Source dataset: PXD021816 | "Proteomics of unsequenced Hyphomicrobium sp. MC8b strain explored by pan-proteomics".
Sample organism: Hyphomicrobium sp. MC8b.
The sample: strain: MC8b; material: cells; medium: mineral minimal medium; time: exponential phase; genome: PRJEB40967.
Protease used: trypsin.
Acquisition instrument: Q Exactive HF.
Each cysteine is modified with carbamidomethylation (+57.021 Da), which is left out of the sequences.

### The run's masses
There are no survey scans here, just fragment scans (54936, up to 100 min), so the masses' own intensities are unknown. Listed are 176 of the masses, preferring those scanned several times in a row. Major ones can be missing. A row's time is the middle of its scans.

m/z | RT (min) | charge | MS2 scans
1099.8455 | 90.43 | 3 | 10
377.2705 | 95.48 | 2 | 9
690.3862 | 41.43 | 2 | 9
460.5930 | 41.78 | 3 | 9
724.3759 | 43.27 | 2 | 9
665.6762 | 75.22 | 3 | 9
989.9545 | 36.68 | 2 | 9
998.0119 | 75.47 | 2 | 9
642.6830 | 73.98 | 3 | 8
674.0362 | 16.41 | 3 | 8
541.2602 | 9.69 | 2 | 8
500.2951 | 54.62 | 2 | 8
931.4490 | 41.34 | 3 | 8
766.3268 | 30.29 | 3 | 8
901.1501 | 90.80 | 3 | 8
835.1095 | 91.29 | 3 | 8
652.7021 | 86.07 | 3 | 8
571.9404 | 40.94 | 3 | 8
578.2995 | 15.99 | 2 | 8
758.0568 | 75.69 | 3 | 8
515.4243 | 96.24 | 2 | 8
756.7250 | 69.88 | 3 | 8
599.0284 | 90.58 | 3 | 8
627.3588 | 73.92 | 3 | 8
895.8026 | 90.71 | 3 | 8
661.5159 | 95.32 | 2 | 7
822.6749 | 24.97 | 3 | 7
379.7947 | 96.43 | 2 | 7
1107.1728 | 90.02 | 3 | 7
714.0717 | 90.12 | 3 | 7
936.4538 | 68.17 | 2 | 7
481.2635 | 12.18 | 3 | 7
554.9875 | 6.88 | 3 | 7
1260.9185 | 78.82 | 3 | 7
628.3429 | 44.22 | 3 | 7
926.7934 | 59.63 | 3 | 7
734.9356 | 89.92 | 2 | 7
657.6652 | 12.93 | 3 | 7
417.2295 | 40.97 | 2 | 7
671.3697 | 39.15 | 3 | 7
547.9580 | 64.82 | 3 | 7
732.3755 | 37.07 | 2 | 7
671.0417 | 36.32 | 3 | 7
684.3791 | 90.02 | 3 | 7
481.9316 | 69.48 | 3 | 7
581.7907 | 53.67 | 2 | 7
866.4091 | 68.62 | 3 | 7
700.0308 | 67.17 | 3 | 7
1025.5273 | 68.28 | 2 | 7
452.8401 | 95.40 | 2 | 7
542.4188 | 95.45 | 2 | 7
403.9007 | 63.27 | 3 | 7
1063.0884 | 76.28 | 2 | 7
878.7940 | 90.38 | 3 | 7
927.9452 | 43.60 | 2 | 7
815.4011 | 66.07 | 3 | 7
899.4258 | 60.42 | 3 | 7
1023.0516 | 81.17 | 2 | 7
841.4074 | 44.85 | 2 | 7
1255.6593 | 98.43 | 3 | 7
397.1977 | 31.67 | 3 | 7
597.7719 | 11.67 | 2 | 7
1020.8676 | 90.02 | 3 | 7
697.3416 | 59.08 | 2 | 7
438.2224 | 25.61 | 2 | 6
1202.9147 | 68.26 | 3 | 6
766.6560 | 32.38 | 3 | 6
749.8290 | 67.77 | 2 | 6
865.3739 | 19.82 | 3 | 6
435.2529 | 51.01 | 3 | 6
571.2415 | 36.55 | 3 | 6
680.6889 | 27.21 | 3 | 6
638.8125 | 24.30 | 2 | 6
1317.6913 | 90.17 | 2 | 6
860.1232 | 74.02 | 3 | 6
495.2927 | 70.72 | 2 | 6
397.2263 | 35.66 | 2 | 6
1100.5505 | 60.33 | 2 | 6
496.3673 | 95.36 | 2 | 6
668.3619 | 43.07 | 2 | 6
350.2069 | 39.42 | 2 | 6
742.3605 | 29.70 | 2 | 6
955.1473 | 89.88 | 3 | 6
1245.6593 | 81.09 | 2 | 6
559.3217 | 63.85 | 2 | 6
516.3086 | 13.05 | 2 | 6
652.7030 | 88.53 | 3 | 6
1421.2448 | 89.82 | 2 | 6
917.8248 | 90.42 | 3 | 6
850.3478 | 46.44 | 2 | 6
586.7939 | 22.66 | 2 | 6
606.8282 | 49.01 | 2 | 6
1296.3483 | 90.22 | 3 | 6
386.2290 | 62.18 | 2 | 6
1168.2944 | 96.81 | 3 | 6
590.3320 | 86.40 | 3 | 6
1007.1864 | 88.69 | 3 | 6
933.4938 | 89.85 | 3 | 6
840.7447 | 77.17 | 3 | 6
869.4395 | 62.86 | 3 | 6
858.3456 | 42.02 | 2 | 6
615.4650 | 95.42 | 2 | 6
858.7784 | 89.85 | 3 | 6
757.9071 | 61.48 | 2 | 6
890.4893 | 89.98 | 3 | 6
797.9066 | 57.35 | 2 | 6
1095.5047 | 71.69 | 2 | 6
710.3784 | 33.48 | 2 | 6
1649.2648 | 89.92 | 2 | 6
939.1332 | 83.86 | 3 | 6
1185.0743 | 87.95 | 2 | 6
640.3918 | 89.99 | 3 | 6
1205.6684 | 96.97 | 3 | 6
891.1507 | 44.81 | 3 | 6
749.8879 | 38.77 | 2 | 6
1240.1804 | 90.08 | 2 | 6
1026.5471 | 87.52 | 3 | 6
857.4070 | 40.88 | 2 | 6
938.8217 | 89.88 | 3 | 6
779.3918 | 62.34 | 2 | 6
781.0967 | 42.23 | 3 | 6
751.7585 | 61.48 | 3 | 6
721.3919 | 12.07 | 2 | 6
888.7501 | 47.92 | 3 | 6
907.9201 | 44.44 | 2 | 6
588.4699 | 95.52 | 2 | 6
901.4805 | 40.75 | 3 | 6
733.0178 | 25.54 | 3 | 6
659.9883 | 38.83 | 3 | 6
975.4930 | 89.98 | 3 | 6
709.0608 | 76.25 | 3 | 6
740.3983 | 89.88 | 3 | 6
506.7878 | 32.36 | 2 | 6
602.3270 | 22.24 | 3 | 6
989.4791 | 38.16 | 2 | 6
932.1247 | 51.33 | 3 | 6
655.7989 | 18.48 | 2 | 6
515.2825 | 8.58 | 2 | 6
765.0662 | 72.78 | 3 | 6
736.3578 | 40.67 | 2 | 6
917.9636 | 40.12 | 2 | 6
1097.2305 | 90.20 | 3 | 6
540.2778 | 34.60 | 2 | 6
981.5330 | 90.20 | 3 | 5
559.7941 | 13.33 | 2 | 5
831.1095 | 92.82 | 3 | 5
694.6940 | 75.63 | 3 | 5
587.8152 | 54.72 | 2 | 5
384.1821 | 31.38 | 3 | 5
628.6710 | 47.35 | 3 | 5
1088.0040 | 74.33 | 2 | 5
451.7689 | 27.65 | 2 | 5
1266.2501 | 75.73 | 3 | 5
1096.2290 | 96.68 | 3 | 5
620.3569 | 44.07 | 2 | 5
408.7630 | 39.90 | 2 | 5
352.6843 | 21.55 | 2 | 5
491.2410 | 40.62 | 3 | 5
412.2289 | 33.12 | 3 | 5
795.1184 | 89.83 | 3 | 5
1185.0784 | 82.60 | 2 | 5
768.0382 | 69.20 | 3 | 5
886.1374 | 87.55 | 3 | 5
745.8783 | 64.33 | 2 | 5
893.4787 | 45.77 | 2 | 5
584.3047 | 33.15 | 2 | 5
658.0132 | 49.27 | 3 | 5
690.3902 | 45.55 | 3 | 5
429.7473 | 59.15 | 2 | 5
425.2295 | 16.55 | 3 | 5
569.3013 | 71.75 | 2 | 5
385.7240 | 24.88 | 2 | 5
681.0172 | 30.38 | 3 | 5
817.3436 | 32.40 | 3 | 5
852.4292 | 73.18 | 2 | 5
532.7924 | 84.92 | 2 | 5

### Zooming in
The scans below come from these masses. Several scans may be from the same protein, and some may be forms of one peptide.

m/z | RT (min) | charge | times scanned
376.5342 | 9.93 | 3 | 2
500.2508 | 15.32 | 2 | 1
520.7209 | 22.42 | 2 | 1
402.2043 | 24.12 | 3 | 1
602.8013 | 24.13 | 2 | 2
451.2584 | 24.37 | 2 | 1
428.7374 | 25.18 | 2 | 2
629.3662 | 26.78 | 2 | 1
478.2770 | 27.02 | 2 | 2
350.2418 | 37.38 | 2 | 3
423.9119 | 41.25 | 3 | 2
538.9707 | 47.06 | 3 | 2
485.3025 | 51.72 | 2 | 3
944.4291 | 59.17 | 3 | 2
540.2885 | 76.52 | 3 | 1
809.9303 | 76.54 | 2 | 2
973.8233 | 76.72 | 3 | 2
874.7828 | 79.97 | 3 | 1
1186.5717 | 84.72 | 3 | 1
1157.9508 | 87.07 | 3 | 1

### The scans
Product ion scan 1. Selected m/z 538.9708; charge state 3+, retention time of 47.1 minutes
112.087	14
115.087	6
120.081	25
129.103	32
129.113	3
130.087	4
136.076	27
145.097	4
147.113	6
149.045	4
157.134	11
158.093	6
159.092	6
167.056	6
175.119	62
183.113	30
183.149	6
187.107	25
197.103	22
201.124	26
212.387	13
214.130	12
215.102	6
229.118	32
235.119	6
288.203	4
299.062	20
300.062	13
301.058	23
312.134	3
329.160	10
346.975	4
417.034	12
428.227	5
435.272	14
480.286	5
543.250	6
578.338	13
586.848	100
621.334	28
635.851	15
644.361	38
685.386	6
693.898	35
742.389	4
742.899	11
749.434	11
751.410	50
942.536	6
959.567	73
Likeliest peptide: LDVDGRPLKGEFLR, 0.99
Peak identities:
112.087	14	imm R-NH3
115.087	6	?
120.081	25	imm F
129.103	32	?
129.113	3	imm R
130.087	4	?
136.076	27	?
145.097	4	?
147.113	6	?
149.045	4	?
157.134	11	?
158.093	6	y1-NH3
159.092	6	?
167.056	6	?
175.119	62	y1
183.113	30	?
183.149	6	?
187.107	25	internal-DV-CO
197.103	22	?
201.124	26	a2
212.387	13	?
214.130	12	internal-GR
215.102	6	internal-DV
229.118	32	b2
235.119	6	?
288.203	4	y2
299.062	20	?
300.062	13	?
301.058	23	?
312.134	3	?
329.160	10	?
346.975	4	?
417.034	12	?
428.227	5	internal-VDGR
435.272	14	y3
480.286	5	y8 2+
543.250	6	?
578.338	13	y10-NH3 2+
586.848	100	y10 2+
621.334	28	y5
635.851	15	y11-NH3 2+
644.361	38	y11 2+
685.386	6	y12-NH3 2+
693.898	35	y12 2+
742.389	4	?
742.899	11	y13-NH3 2+
749.434	11	y6
751.410	50	y13 2+
942.536	6	y8-NH3
959.567	73	y8

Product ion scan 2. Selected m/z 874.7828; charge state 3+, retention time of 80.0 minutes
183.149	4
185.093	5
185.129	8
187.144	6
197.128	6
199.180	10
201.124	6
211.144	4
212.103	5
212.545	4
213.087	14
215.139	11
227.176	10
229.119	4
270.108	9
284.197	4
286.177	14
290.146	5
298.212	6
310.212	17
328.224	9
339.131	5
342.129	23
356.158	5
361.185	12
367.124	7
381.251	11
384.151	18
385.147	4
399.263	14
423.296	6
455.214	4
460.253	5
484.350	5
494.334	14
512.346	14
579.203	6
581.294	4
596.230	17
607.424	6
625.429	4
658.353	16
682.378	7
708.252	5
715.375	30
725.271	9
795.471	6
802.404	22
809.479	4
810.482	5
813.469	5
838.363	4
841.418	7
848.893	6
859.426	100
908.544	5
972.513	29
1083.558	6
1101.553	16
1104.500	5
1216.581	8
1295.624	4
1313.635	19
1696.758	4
Likeliest peptide: LLTLAISDVPGDNPDEIGSGPTVADR, 0.99
Source protein: Glycerate 2-kinase (SAMN04488557_0603, A0A1I7MWS1, Hyphomicrobium facile)
Peak identities:
183.149	4	?
185.093	5	internal-PD-CO
185.129	8	internal-LA
187.144	6	internal-LT-CO
197.128	6	internal-VP
199.180	10	a2
201.124	6	internal-IS
211.144	4	?
212.103	5	internal-NP
212.545	4	?
213.087	14	internal-PD
215.139	11	internal-LT
227.176	10	b2
229.119	4	?
270.108	9	internal-PGD
284.197	4	?
286.177	14	internal-TLA
290.146	5	y2
298.212	6	internal-LAI
310.212	17	b3-H2O
328.224	9	b3
339.131	5	?
342.129	23	internal-PDE
356.158	5	?
361.185	12	y3
367.124	7	?
381.251	11	?
384.151	18	internal-PGDN
385.147	4	?
399.263	14	internal-LTLA
423.296	6	b4-H2O
455.214	4	internal-PDEI
460.253	5	y4
484.350	5	a5
494.334	14	b5-H2O
512.346	14	b5
579.203	6	?
581.294	4	?
596.230	17	internal-PGDNPD
607.424	6	b6-H2O
625.429	4	b6
658.353	16	y6
682.378	7	?
708.252	5	?
715.375	30	y7
725.271	9	?
795.471	6	?
802.404	22	y8
809.479	4	b8-H2O
810.482	5	?
813.469	5	?
838.363	4	?
841.418	7	y9-H2O
848.893	6	y17 2+
859.426	100	y9
908.544	5	b9-H2O
972.513	29	y10
1083.558	6	?
1101.553	16	y11
1104.500	5	?
1216.581	8	y12
1295.624	4	y13-H2O
1313.635	19	y13
1696.758	4	?

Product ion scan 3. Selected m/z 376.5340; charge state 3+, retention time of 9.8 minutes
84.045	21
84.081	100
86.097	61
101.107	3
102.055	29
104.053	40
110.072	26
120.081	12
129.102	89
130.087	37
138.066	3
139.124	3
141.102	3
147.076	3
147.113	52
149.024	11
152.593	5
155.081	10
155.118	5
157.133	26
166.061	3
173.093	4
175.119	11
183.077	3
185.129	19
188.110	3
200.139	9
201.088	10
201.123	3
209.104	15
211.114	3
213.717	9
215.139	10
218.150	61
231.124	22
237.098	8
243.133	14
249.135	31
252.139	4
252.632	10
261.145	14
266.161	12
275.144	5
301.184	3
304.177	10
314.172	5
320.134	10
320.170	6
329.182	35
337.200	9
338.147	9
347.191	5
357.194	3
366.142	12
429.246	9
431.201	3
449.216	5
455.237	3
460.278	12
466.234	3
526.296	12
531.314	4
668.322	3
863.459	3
Likeliest peptide: unidentified

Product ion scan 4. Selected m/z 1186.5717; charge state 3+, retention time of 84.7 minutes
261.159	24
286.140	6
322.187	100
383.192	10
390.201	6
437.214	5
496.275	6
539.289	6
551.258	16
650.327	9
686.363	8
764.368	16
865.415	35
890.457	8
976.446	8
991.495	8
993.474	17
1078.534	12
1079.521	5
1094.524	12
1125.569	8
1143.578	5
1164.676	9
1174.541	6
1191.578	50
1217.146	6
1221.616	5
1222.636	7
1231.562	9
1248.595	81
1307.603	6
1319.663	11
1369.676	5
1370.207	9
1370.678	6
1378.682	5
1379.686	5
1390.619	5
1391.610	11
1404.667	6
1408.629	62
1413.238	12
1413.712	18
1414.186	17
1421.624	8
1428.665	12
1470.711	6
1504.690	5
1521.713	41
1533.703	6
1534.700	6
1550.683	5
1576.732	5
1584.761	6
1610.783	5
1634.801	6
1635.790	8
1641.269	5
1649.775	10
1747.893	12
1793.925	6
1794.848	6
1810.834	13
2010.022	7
Likeliest peptide: FLENNDSTGFFRPLGDLILCGPTQTNVNDFR, 0.99
Source protein: Glycerate 2-kinase (SAMN04488557_0603, A0A1I7MWS1, Hyphomicrobium facile)
Peak identities:
261.159	24	b2
286.140	6	internal-LGD
322.187	100	y2
383.192	10	internal-PLGD
390.201	6	b3
437.214	5	y3
496.275	6	internal-PLGDL
539.289	6	?
551.258	16	y4
650.327	9	y5
686.363	8	?
764.368	16	y6
865.415	35	y7
890.457	8	?
976.446	8	y8-NH3
991.495	8	?
993.474	17	y8
1078.534	12	?
1079.521	5	?
1094.524	12	y9
1125.569	8	?
1143.578	5	y20 2+
1164.676	9	?
1174.541	6	y10-NH3
1191.578	50	y10
1217.146	6	?
1221.616	5	?
1222.636	7	?
1231.562	9	y11-NH3
1248.595	81	y11
1307.603	6	?
1319.663	11	?
1369.676	5	y24 2+
1370.207	9	?
1370.678	6	?
1378.682	5	?
1379.686	5	?
1390.619	5	y12-H2O
1391.610	11	y12-NH3
1404.667	6	?
1408.629	62	y12
1413.238	12	?
1413.712	18	?
1414.186	17	?
1421.624	8	?
1428.665	12	b12
1470.711	6	y26 2+
1504.690	5	y13-NH3
1521.713	41	y13
1533.703	6	?
1534.700	6	?
1550.683	5	?
1576.732	5	?
1584.761	6	y28 2+
1610.783	5	?
1634.801	6	y14
1635.790	8	y14 isotope
1641.269	5	?
1649.775	10	?
1747.893	12	y15
1793.925	6	?
1794.848	6	?
1810.834	13	b16
2010.022	7	?

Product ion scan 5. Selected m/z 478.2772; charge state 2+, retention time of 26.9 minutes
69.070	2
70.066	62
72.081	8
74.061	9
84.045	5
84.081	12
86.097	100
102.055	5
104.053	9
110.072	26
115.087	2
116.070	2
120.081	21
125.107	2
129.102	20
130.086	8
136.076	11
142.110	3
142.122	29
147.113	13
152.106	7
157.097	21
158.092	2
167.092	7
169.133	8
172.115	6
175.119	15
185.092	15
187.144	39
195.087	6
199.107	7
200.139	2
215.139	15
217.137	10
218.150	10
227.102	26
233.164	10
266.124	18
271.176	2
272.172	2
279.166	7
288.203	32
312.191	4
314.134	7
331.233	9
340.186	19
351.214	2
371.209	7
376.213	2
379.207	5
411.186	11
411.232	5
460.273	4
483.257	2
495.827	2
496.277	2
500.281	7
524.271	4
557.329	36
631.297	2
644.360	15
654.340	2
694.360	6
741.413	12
Likeliest peptide: ITPSPEIAK, 0.99
Source protein: Glycerate 2-kinase (SAMN04488557_0603, A0A1I7MWS1, Hyphomicrobium facile)
Peak identities:
69.070	2	?
70.066	62	imm P
72.081	8	?
74.061	9	imm T
84.045	5	imm E-H2O
84.081	12	imm K-NH3
86.097	100	imm L/I
102.055	5	imm E
104.053	9	?
110.072	26	?
115.087	2	?
116.070	2	?
120.081	21	?
125.107	2	?
129.102	20	y1-H2O
130.086	8	y1-NH3
136.076	11	?
142.110	3	?
142.122	29	?
147.113	13	y1
152.106	7	?
157.097	21	internal-PS-CO
158.092	2	?
167.092	7	?
169.133	8	?
172.115	6	?
175.119	15	?
185.092	15	internal-PS
187.144	39	a2
195.087	6	?
199.107	7	internal-TP
200.139	2	y2-H2O
215.139	15	b2
217.137	10	?
218.150	10	y2
227.102	26	internal-PE
233.164	10	?
266.124	18	?
271.176	2	?
272.172	2	?
279.166	7	y5 2+
288.203	32	?
312.191	4	b3
314.134	7	internal-SPE
331.233	9	y3
340.186	19	internal-PEI
351.214	2	?
371.209	7	y7 2+
376.213	2	?
379.207	5	?
411.186	11	internal-PSPE
411.232	5	?
460.273	4	y4
483.257	2	?
495.827	2	?
496.277	2	b5
500.281	7	?
524.271	4	internal-PSPEI
557.329	36	y5
631.297	2	?
644.360	15	y6
654.340	2	?
694.360	6	?
741.413	12	y7

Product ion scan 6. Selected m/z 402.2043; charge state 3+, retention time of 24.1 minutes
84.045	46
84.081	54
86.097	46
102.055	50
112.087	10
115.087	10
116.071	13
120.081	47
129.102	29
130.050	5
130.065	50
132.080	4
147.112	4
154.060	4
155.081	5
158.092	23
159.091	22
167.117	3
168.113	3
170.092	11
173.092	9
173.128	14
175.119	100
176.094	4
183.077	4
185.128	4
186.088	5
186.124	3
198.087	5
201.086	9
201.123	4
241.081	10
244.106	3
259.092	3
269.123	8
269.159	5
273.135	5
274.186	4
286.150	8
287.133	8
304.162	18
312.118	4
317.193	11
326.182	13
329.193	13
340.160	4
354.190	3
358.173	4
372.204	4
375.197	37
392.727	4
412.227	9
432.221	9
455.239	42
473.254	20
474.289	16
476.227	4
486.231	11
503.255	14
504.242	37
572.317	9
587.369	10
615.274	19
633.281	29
Likeliest peptide: KGWTVEEAER, 0.99
Peak identities:
84.045	46	imm E-H2O
84.081	54	imm K-NH3
86.097	46	?
102.055	50	imm E
112.087	10	imm R-NH3
115.087	10	?
116.071	13	?
120.081	47	?
129.102	29	?
130.050	5	?
130.065	50	?
132.080	4	?
147.112	4	?
154.060	4	?
155.081	5	?
158.092	23	y1-NH3
159.091	22	imm W
167.117	3	?
168.113	3	b2-H2O
170.092	11	?
173.092	9	internal-EA-CO
173.128	14	internal-TV-CO
175.119	100	y1
176.094	4	?
183.077	4	internal-EA-H2O
185.128	4	?
186.088	5	?
186.124	3	b2
198.087	5	?
201.086	9	internal-EA
201.123	4	internal-TV
241.081	10	internal-EE-H2O
244.106	3	internal-GW
259.092	3	internal-EE
269.123	8	?
269.159	5	?
273.135	5	?
274.186	4	?
286.150	8	y2-H2O
287.133	8	y2-NH3
304.162	18	y2
312.118	4	?
317.193	11	?
326.182	13	?
329.193	13	?
340.160	4	?
354.190	3	b3-H2O
358.173	4	y3-NH3
372.204	4	b3
375.197	37	y3
392.727	4	?
412.227	9	?
432.221	9	?
455.239	42	b4-H2O
473.254	20	b4
474.289	16	?
476.227	4	?
486.231	11	y4-H2O
503.255	14	?
504.242	37	y4
572.317	9	b5
587.369	10	?
615.274	19	y5-H2O
633.281	29	y5

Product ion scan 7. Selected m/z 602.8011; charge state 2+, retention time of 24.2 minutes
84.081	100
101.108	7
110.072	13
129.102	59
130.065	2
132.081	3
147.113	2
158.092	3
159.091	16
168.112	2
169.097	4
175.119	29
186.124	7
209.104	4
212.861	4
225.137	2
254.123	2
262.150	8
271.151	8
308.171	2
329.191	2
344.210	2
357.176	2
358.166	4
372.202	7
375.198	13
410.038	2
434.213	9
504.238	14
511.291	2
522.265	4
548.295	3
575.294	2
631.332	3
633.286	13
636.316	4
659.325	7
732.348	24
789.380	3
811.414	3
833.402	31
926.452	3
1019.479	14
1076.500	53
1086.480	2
The same neutral mass as scan 6, at another charge and at about the same time. Shared peaks include that scan's b2, b3, y1, y3, y4 and y5.
Likeliest peptide: KGWTVEEAER, 0.99
Peak identities:
84.081	100	imm K-NH3
101.108	7	a1
110.072	13	?
129.102	59	?
130.065	2	?
132.081	3	?
147.113	2	?
158.092	3	y1-NH3
159.091	16	imm W
168.112	2	b2-H2O
169.097	4	b2-NH3
175.119	29	y1
186.124	7	b2
209.104	4	?
212.861	4	?
225.137	2	?
254.123	2	?
262.150	8	?
271.151	8	?
308.171	2	?
329.191	2	?
344.210	2	a3
357.176	2	?
358.166	4	?
372.202	7	b3
375.198	13	y3
410.038	2	?
434.213	9	?
504.238	14	y4
511.291	2	?
522.265	4	?
548.295	3	?
575.294	2	?
631.332	3	?
633.286	13	y5
636.316	4	?
659.325	7	?
732.348	24	y6
789.380	3	?
811.414	3	?
833.402	31	y7
926.452	3	?
1019.479	14	y8
1076.500	53	y9
1086.480	2	?

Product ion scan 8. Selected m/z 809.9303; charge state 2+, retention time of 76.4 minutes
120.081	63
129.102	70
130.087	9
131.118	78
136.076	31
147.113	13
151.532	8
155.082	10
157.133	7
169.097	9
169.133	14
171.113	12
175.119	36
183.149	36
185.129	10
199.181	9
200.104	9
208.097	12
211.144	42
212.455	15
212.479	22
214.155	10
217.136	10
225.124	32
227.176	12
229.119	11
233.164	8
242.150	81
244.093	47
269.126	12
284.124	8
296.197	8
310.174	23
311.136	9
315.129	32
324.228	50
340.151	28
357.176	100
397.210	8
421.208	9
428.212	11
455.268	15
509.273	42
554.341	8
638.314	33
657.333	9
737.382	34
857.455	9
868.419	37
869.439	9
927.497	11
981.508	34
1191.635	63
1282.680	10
Likeliest peptide: LQDAPLLMVEAQYK, 0.99
Source protein: Porin (SAMN04488557_1222, A0A1I7N3S1, Hyphomicrobium facile)
Peak identities:
120.081	63	?
129.102	70	y1-H2O
130.087	9	y1-NH3
131.118	78	?
136.076	31	imm Y
147.113	13	y1
151.532	8	?
155.082	10	?
157.133	7	?
169.097	9	internal-AP
169.133	14	?
171.113	12	?
175.119	36	?
183.149	36	internal-PL-CO
185.129	10	?
199.181	9	internal-LL-CO
200.104	9	internal-AQ
208.097	12	?
211.144	42	internal-PL
212.455	15	?
212.479	22	?
214.155	10	a2
217.136	10	?
225.124	32	b2-NH3
227.176	12	internal-LL
229.119	11	internal-VE
233.164	8	?
242.150	81	b2
244.093	47	internal-QD
269.126	12	?
284.124	8	internal-DAP
296.197	8	?
310.174	23	y2
311.136	9	?
315.129	32	internal-QDA
324.228	50	internal-PLL
340.151	28	b3-NH3
357.176	100	b3
397.210	8	internal-DAPL
421.208	9	y3-NH3
428.212	11	b4
455.268	15	internal-PLLM
509.273	42	y4
554.341	8	?
638.314	33	y5
657.333	9	?
737.382	34	y6
857.455	9	?
868.419	37	y7
869.439	9	?
927.497	11	?
981.508	34	y8
1191.635	63	y10
1282.680	10	?

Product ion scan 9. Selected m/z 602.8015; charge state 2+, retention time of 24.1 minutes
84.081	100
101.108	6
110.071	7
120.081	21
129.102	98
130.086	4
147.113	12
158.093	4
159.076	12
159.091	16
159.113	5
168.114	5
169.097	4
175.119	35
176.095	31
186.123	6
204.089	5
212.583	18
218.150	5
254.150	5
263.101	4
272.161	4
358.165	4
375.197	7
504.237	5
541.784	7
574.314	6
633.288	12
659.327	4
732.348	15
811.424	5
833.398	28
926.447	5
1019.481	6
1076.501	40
Same precursor as scan 7 and at about the same time. Recurring here: scan 7's y1, y3, y4, y5, y6, y7, y8 and y9.
Likeliest peptide: KGWTVEEAER, 0.99
Peak identities:
84.081	100	imm K-NH3
101.108	6	a1
110.071	7	?
120.081	21	?
129.102	98	?
130.086	4	?
147.113	12	?
158.093	4	y1-NH3
159.076	12	?
159.091	16	imm W
159.113	5	?
168.114	5	b2-H2O
169.097	4	b2-NH3
175.119	35	y1
176.095	31	?
186.123	6	b2
204.089	5	?
212.583	18	?
218.150	5	?
254.150	5	?
263.101	4	?
272.161	4	?
358.165	4	y6-NH3 2+
375.197	7	y3
504.237	5	y4
541.784	7	?
574.314	6	?
633.288	12	y5
659.327	4	?
732.348	15	y6
811.424	5	?
833.398	28	y7
926.447	5	?
1019.481	6	y8
1076.501	40	y9

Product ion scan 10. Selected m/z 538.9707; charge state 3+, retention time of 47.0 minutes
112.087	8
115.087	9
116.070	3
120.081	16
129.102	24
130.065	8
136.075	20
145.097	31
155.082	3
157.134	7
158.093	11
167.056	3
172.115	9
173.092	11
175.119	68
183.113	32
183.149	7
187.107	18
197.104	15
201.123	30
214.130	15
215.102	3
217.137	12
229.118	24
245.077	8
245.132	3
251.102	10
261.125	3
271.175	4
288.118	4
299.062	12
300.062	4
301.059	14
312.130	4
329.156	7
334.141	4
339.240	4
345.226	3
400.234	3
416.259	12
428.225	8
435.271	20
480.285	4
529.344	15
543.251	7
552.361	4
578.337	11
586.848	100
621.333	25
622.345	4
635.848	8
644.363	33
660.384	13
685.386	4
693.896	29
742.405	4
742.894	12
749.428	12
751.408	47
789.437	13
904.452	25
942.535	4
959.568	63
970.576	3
The same precursor as scan 1 and at about the same time. Shared peaks include that scan's y5, y6, y8, y8 2+, y10 2+, y11 2+, y12 2+ and y13 2+.
Likeliest peptide: LDVDGRPLKGEFLR, 0.99
Peak identities:
112.087	8	imm R-NH3
115.087	9	?
116.070	3	?
120.081	16	imm F
129.102	24	?
130.065	8	?
136.075	20	?
145.097	31	?
155.082	3	?
157.134	7	?
158.093	11	y1-NH3
167.056	3	?
172.115	9	?
173.092	11	?
175.119	68	y1
183.113	32	?
183.149	7	?
187.107	18	internal-DV-CO
197.104	15	?
201.123	30	a2
214.130	15	internal-GR
215.102	3	internal-DV
217.137	12	?
229.118	24	b2
245.077	8	?
245.132	3	?
251.102	10	?
261.125	3	?
271.175	4	y2-NH3
288.118	4	?
299.062	12	?
300.062	4	?
301.059	14	?
312.130	4	?
329.156	7	internal-DGR
334.141	4	internal-GEF
339.240	4	internal-PLK
345.226	3	?
400.234	3	?
416.259	12	?
428.225	8	internal-VDGR
435.271	20	y3
480.285	4	y8 2+
529.344	15	?
543.251	7	?
552.361	4	?
578.337	11	y10-NH3 2+
586.848	100	y10 2+
621.333	25	y5
622.345	4	?
635.848	8	y11-NH3 2+
644.363	33	y11 2+
660.384	13	?
685.386	4	y12-NH3 2+
693.896	29	y12 2+
742.405	4	y13-H2O 2+
742.894	12	y13-NH3 2+
749.428	12	y6
751.408	47	y13 2+
789.437	13	?
904.452	25	?
942.535	4	y8-NH3
959.568	63	y8
970.576	3	?

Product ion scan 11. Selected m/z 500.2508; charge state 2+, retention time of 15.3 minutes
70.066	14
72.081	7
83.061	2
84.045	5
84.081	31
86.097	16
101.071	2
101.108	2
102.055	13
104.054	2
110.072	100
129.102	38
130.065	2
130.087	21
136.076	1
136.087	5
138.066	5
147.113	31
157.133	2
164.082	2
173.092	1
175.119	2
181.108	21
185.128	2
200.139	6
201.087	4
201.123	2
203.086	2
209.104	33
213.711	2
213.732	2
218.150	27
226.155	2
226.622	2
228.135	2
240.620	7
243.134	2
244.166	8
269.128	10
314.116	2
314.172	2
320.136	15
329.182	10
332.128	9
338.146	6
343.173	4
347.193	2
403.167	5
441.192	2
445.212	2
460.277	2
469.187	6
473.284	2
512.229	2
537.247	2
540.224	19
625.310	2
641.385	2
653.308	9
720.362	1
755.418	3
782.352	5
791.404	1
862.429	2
Likeliest peptide: unassigned

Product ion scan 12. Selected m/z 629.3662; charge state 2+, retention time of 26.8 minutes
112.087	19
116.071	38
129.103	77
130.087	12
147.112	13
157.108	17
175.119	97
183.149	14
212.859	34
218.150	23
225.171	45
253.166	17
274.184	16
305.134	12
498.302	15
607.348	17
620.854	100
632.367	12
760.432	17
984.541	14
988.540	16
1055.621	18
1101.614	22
Likeliest peptide: RLVEQVTGTVR, 0.99
Source protein: Malonyl CoA-acyl carrier protein transacylase (SAMN04488557_3990, A0A1I7NWB8, Hyphomicrobium facile)
Peak identities:
112.087	19	imm R-NH3
116.071	38	?
129.103	77	?
130.087	12	?
147.112	13	?
157.108	17	y1-H2O
175.119	97	y1
183.149	14	?
212.859	34	?
218.150	23	?
225.171	45	?
253.166	17	b2-NH3
274.184	16	y2
305.134	12	?
498.302	15	b4
607.348	17	?
620.854	100	precursor-NH3 2+
632.367	12	y6
760.432	17	y7
984.541	14	b9
988.540	16	y9
1055.621	18	?
1101.614	22	y10

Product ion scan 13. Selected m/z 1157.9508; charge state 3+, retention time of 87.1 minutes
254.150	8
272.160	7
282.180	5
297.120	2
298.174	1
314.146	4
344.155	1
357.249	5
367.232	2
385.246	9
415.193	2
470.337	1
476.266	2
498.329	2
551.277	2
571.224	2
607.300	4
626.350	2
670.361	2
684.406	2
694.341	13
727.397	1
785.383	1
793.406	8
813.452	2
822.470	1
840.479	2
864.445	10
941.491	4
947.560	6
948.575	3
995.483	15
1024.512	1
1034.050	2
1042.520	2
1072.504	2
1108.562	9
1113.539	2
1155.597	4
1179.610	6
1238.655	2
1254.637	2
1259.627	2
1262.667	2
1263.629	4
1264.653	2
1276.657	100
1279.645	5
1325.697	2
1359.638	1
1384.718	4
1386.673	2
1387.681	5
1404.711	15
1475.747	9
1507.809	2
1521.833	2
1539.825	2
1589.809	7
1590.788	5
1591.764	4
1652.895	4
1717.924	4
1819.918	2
Likeliest peptide: LSAIIWEGPKETLTLTENAQPALMAVSMAVMR, 0.90
Peak identities:
254.150	8	b3-H2O
272.160	7	b3
282.180	5	internal-PAL
297.120	2	?
298.174	1	?
314.146	4	internal-NAQ
344.155	1	?
357.249	5	a4
367.232	2	b4-H2O
385.246	9	b4
415.193	2	?
470.337	1	a5
476.266	2	y4
498.329	2	b5
551.277	2	?
571.224	2	?
607.300	4	y5
626.350	2	?
670.361	2	?
684.406	2	b6
694.341	13	y6
727.397	1	?
785.383	1	?
793.406	8	y7
813.452	2	b7
822.470	1	?
840.479	2	?
864.445	10	y8
941.491	4	?
947.560	6	?
948.575	3	?
995.483	15	y9
1024.512	1	?
1034.050	2	?
1042.520	2	?
1072.504	2	?
1108.562	9	y10
1113.539	2	?
1155.597	4	?
1179.610	6	y11
1238.655	2	?
1254.637	2	?
1259.627	2	y12-NH3
1262.667	2	?
1263.629	4	?
1264.653	2	?
1276.657	100	y12
1279.645	5	?
1325.697	2	b12
1359.638	1	?
1384.718	4	?
1386.673	2	?
1387.681	5	y13-NH3
1404.711	15	y13
1475.747	9	y14
1507.809	2	?
1521.833	2	b14-H2O
1539.825	2	b14
1589.809	7	y15
1590.788	5	?
1591.764	4	?
1652.895	4	b15
1717.924	4	?
1819.918	2	y17

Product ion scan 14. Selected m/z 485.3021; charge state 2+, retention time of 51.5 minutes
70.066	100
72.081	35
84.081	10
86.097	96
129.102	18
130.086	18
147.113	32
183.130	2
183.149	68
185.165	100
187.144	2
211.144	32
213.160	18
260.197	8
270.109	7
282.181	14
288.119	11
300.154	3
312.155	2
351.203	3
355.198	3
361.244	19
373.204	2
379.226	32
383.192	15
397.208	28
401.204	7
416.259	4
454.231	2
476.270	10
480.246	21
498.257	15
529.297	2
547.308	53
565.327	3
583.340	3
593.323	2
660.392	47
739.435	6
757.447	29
Likeliest peptide: not identified

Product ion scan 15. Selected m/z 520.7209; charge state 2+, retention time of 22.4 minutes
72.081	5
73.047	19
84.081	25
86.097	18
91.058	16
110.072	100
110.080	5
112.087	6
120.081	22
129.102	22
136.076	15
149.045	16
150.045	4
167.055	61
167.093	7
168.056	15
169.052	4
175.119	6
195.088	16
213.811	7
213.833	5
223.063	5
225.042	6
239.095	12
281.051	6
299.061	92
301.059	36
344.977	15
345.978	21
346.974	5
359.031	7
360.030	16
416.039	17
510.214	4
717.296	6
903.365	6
Likeliest peptide: no reliable match

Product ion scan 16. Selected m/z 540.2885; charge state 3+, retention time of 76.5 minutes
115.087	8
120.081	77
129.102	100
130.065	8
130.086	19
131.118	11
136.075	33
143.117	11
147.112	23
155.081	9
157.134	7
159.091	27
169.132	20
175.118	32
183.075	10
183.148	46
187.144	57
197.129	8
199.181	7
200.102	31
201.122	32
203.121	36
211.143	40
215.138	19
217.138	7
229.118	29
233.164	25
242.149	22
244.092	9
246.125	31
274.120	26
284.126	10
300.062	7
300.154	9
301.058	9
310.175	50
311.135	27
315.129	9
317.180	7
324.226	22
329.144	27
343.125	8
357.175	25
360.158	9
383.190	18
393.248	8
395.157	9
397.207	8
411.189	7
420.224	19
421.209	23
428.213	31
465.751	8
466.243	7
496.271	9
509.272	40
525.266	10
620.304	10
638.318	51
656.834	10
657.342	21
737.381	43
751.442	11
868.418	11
Same neutral mass as scan 8, at another charge and at about the same time. Recurring here: scan 8's b3, b4, y1, y2, y4, y5, y6 and y7.
Likeliest peptide: LQDAPLLMVEAQYK, 0.99
Source protein: Porin (SAMN04488557_1222, A0A1I7N3S1, Hyphomicrobium facile)
Peak identities:
115.087	8	?
120.081	77	?
129.102	100	y1-H2O
130.065	8	?
130.086	19	y1-NH3
131.118	11	?
136.075	33	imm Y
143.117	11	?
147.112	23	y1
155.081	9	?
157.134	7	?
159.091	27	?
169.132	20	?
175.118	32	?
183.075	10	?
183.148	46	?
187.144	57	?
197.129	8	?
199.181	7	?
200.102	31	?
201.122	32	?
203.121	36	?
211.143	40	?
215.138	19	?
217.138	7	?
229.118	29	?
233.164	25	?
242.149	22	b2
244.092	9	?
246.125	31	?
274.120	26	?
284.126	10	internal-DAP
300.062	7	?
300.154	9	internal-VEA
301.058	9	?
310.175	50	y2
311.135	27	internal-EAQ-H2O
315.129	9	internal-QDA
317.180	7	?
324.226	22	internal-PLL
329.144	27	internal-EAQ
343.125	8	?
357.175	25	b3
360.158	9	internal-MVE
383.190	18	?
393.248	8	?
395.157	9	?
397.207	8	internal-DAPL
411.189	7	b4-NH3
420.224	19	y3-H2O
421.209	23	y3-NH3
428.213	31	b4
465.751	8	?
466.243	7	?
496.271	9	?
509.272	40	y4
525.266	10	b5
620.304	10	y5-H2O
638.318	51	y5
656.834	10	?
657.342	21	?
737.381	43	y6
751.442	11	?
868.418	11	y7

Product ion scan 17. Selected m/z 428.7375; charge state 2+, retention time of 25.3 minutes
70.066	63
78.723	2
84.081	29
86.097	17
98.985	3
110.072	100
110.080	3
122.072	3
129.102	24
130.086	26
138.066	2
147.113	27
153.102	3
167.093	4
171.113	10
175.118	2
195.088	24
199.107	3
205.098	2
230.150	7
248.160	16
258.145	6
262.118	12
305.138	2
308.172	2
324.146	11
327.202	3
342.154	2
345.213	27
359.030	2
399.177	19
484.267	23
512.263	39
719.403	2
Likeliest peptide: HGFGLPTK, 0.99
Source protein: a variant or close relative of Glycerate 2-kinase (SAMN04488557_0603, A0A1I7MWS1, Hyphomicrobium facile)
Peak identities:
70.066	63	imm P
78.723	2	?
84.081	29	imm K-NH3
86.097	17	imm L/I
98.985	3	?
110.072	100	imm H
110.080	3	?
122.072	3	?
129.102	24	y1-H2O
130.086	26	y1-NH3
138.066	2	?
147.113	27	y1
153.102	3	?
167.093	4	a2
171.113	10	internal-GL
175.118	2	?
195.088	24	b2
199.107	3	internal-PT
205.098	2	internal-GF
230.150	7	y2-H2O
248.160	16	y2
258.145	6	?
262.118	12	internal-GFG
305.138	2	?
308.172	2	?
324.146	11	b3-H2O
327.202	3	y3-H2O
342.154	2	b3
345.213	27	y3
359.030	2	?
399.177	19	b4
484.267	23	a5
512.263	39	b5
719.403	2	y7

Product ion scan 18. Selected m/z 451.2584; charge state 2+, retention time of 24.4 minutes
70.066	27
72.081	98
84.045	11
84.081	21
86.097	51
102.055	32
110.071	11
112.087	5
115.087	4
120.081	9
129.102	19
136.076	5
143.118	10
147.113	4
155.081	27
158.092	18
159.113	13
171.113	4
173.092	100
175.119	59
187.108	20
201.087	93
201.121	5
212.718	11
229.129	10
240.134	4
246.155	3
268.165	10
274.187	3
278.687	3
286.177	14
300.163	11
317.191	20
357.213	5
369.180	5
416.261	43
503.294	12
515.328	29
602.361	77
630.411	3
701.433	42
Likeliest peptide: AEVSVVAAR, 0.99
Source protein: N5-carboxyaminoimidazole ribonucleotide synthase (purK, A0A1I7MV98, Hyphomicrobium facile)
Peak identities:
70.066	27	?
72.081	98	imm V
84.045	11	imm E-H2O
84.081	21	?
86.097	51	?
102.055	32	imm E
110.071	11	?
112.087	5	imm R-NH3
115.087	4	?
120.081	9	?
129.102	19	?
136.076	5	?
143.118	10	internal-VA-CO
147.113	4	?
155.081	27	?
158.092	18	y1-NH3
159.113	13	internal-VS-CO
171.113	4	internal-VA
173.092	100	a2
175.119	59	y1
187.108	20	internal-VS
201.087	93	b2
201.121	5	?
212.718	11	?
229.129	10	y2-NH3
240.134	4	?
246.155	3	y2
268.165	10	internal-VSV-H2O
274.187	3	?
278.687	3	?
286.177	14	internal-VSV
300.163	11	y3-NH3
317.191	20	y3
357.213	5	internal-SVVA
369.180	5	b4-H2O
416.261	43	y4
503.294	12	?
515.328	29	y5
602.361	77	y6
630.411	3	?
701.433	42	y7

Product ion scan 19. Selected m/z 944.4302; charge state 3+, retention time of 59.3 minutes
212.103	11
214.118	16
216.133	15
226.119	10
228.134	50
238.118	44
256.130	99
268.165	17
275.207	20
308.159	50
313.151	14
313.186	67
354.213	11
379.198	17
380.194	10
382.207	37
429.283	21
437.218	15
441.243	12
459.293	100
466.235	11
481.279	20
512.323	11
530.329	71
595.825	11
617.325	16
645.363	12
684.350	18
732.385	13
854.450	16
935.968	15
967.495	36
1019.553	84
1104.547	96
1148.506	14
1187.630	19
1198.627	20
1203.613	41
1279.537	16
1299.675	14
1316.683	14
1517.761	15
Likeliest peptide: unidentified

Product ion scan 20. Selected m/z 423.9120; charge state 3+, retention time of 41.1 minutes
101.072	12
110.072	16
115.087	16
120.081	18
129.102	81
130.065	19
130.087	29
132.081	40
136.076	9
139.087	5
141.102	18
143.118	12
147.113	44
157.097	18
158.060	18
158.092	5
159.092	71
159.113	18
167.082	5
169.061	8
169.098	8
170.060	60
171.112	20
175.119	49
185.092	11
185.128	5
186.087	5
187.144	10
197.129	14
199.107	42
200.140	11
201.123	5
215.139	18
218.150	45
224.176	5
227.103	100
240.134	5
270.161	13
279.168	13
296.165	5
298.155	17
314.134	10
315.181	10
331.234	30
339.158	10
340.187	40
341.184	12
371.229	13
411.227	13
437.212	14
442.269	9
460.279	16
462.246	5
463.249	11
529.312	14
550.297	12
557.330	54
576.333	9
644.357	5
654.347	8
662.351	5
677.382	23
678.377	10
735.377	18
Against scan 5, this peptide measures about 314.17 Da heavier. Shared peaks include that scan's y1, y2, y3, y4, y5, y5 2+ and y6. Shifted by that mass: that scan's b2 to 529.31 (b4 here).
Likeliest peptide: WKITPSPEIAK, 0.99
Source protein: Glycerate 2-kinase (SAMN04488557_0603, A0A1I7MWS1, Hyphomicrobium facile)
Peak identities:
101.072	12	?
110.072	16	?
115.087	16	?
120.081	18	?
129.102	81	y1-H2O
130.065	19	?
130.087	29	y1-NH3
132.081	40	?
136.076	9	?
139.087	5	?
141.102	18	?
143.118	12	?
147.113	44	y1
157.097	18	?
158.060	18	?
158.092	5	b2 2+
159.092	71	imm W
159.113	18	?
167.082	5	?
169.061	8	?
169.098	8	?
170.060	60	?
171.112	20	?
175.119	49	?
185.092	11	?
185.128	5	?
186.087	5	?
187.144	10	?
197.129	14	?
199.107	42	?
200.140	11	y2-H2O
201.123	5	y2-NH3
215.139	18	?
218.150	45	y2
224.176	5	?
227.103	100	?
240.134	5	?
270.161	13	y5-H2O 2+
279.168	13	y5 2+
296.165	5	?
298.155	17	b2-NH3
314.134	10	internal-SPE
315.181	10	b2
331.234	30	y3
339.158	10	?
340.187	40	internal-PEI
341.184	12	?
371.229	13	?
411.227	13	?
437.212	14	?
442.269	9	y4-H2O
460.279	16	y4
462.246	5	?
463.249	11	?
529.312	14	b4
550.297	12	?
557.330	54	y5
576.333	9	?
644.357	5	y6
654.347	8	?
662.351	5	?
677.382	23	?
678.377	10	?
735.377	18	?

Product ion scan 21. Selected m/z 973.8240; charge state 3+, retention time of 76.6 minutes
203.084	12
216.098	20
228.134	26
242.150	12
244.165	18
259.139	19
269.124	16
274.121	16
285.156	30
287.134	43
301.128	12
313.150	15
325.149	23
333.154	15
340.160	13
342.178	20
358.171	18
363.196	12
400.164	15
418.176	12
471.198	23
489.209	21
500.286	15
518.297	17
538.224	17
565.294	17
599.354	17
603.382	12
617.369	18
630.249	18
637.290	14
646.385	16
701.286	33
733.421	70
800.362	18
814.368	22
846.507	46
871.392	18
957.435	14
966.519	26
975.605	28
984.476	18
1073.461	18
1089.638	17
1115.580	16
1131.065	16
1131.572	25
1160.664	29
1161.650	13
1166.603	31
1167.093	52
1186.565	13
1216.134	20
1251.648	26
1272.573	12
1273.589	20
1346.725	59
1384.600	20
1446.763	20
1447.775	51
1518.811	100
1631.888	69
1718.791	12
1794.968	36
Likeliest peptide: GSAAMAVAAEAHYIATGQEN[+0.9840]KISGLISTR at M+1, 0.85; or another sequence or form, 0.15
Source protein: Glycerate 2-kinase (SAMN04488557_0603, A0A1I7MWS1, Hyphomicrobium facile)
Peak identities:
203.084	12	?
216.098	20	b3
228.134	26	?
242.150	12	internal-AVA
244.165	18	?
259.139	19	y2-NH3
269.124	16	b4-H2O
274.121	16	internal-AAM
285.156	30	?
287.134	43	b4
301.128	12	?
313.150	15	?
325.149	23	?
333.154	15	?
340.160	13	?
342.178	20	?
358.171	18	internal-ATGQ
363.196	12	y3
400.164	15	b5-H2O
418.176	12	b5
471.198	23	b6-H2O
489.209	21	b6
500.286	15	?
518.297	17	?
538.224	17	?
565.294	17	?
599.354	17	?
603.382	12	?
617.369	18	?
630.249	18	?
637.290	14	?
646.385	16	y6
701.286	33	?
733.421	70	y7
800.362	18	?
814.368	22	?
846.507	46	y8
871.392	18	?
957.435	14	?
966.519	26	?
975.605	28	?
984.476	18	?
1073.461	18	?
1089.638	17	y10
1115.580	16	?
1131.065	16	?
1131.572	25	?
1160.664	29	?
1161.650	13	?
1166.603	31	?
1167.093	52	?
1186.565	13	?
1216.134	20	?
1251.648	26	?
1272.573	12	?
1273.589	20	?
1346.725	59	y12
1384.600	20	?
1446.763	20	?
1447.775	51	?
1518.811	100	?
1631.888	69	?
1718.791	12	?
1794.968	36	?

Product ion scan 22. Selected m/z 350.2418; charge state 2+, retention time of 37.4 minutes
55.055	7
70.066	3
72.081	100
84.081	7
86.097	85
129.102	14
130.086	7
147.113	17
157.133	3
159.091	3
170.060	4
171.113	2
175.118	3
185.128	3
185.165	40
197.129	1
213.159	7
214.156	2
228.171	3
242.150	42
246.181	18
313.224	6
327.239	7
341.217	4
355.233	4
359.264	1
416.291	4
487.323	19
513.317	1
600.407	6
Likeliest peptide: VLAGLVK, 0.95
Source protein: Malonyl CoA-acyl carrier protein transacylase (SAMN04488557_3990, A0A1I7NWB8, Hyphomicrobium facile)
Peak identities:
55.055	7	?
70.066	3	?
72.081	100	imm V
84.081	7	imm K-NH3
86.097	85	imm L/I
129.102	14	y1-H2O
130.086	7	y1-NH3
147.113	17	y1
157.133	3	internal-LA-CO
159.091	3	?
170.060	4	?
171.113	2	internal-GL
175.118	3	?
185.128	3	internal-LA
185.165	40	a2
197.129	1	?
213.159	7	b2
214.156	2	?
228.171	3	y2-H2O
242.150	42	internal-LAG
246.181	18	y2
313.224	6	a4
327.239	7	?
341.217	4	b4
355.233	4	internal-LAGL
359.264	1	y3
416.291	4	y4
487.323	19	y5
513.317	1	?
600.407	6	y6

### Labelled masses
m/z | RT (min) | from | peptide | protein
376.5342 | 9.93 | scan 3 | unknown | -
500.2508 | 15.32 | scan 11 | unknown | -
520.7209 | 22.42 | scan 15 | unknown | -
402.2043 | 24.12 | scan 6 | KGWTVEEAER | -
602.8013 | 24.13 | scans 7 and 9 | KGWTVEEAER | -
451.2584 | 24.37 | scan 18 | AEVSVVAAR | purK
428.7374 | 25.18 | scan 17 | HGFGLPTK | a variant or close relative of Glycerate 2-kinase (A0A1I7MWS1)
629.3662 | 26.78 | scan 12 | RLVEQVTGTVR | Malonyl CoA-acyl carrier protein transacylase (A0A1I7NWB8)
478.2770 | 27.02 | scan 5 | ITPSPEIAK | Glycerate 2-kinase (A0A1I7MWS1)
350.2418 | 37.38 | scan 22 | VLAGLVK | Malonyl CoA-acyl carrier protein transacylase (A0A1I7NWB8)
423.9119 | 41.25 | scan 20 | WKITPSPEIAK | Glycerate 2-kinase (A0A1I7MWS1)
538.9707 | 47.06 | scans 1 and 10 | LDVDGRPLKGEFLR | -
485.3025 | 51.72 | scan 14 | unknown | -
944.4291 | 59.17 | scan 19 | unknown | -
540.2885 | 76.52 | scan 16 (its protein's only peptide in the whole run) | LQDAPLLMVEAQYK | Porin (A0A1I7N3S1) (rests on one peptide)
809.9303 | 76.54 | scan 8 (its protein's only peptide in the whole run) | LQDAPLLMVEAQYK | Porin (A0A1I7N3S1) (rests on one peptide)
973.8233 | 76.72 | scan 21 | GSAAMAVAAEAHYIATGQEN[+0.9840]KISGLISTR at M+1 | Glycerate 2-kinase (A0A1I7MWS1)
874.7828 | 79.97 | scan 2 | LLTLAISDVPGDNPDEIGSGPTVADR | Glycerate 2-kinase (A0A1I7MWS1)
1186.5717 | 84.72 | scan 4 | FLENNDSTGFFRPLGDLILCGPTQTNVNDFR | Glycerate 2-kinase (A0A1I7MWS1)
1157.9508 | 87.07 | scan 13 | LSAIIWEGPKETLTLTENAQPALMAVSMAVMR | -

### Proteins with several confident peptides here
- Scans 2, 4, 5, 17, 20 and 21: 6 peptides of Glycerate 2-kinase (SAMN04488557_0603, A0A1I7MWS1, Hyphomicrobium facile) or of its close relatives.
- Scans 12 and 22: 2 peptides of Malonyl CoA-acyl carrier protein transacylase (SAMN04488557_3990, A0A1I7NWB8, Hyphomicrobium facile). These scans cover residues 249-259 and 283-289 of its 315 residues.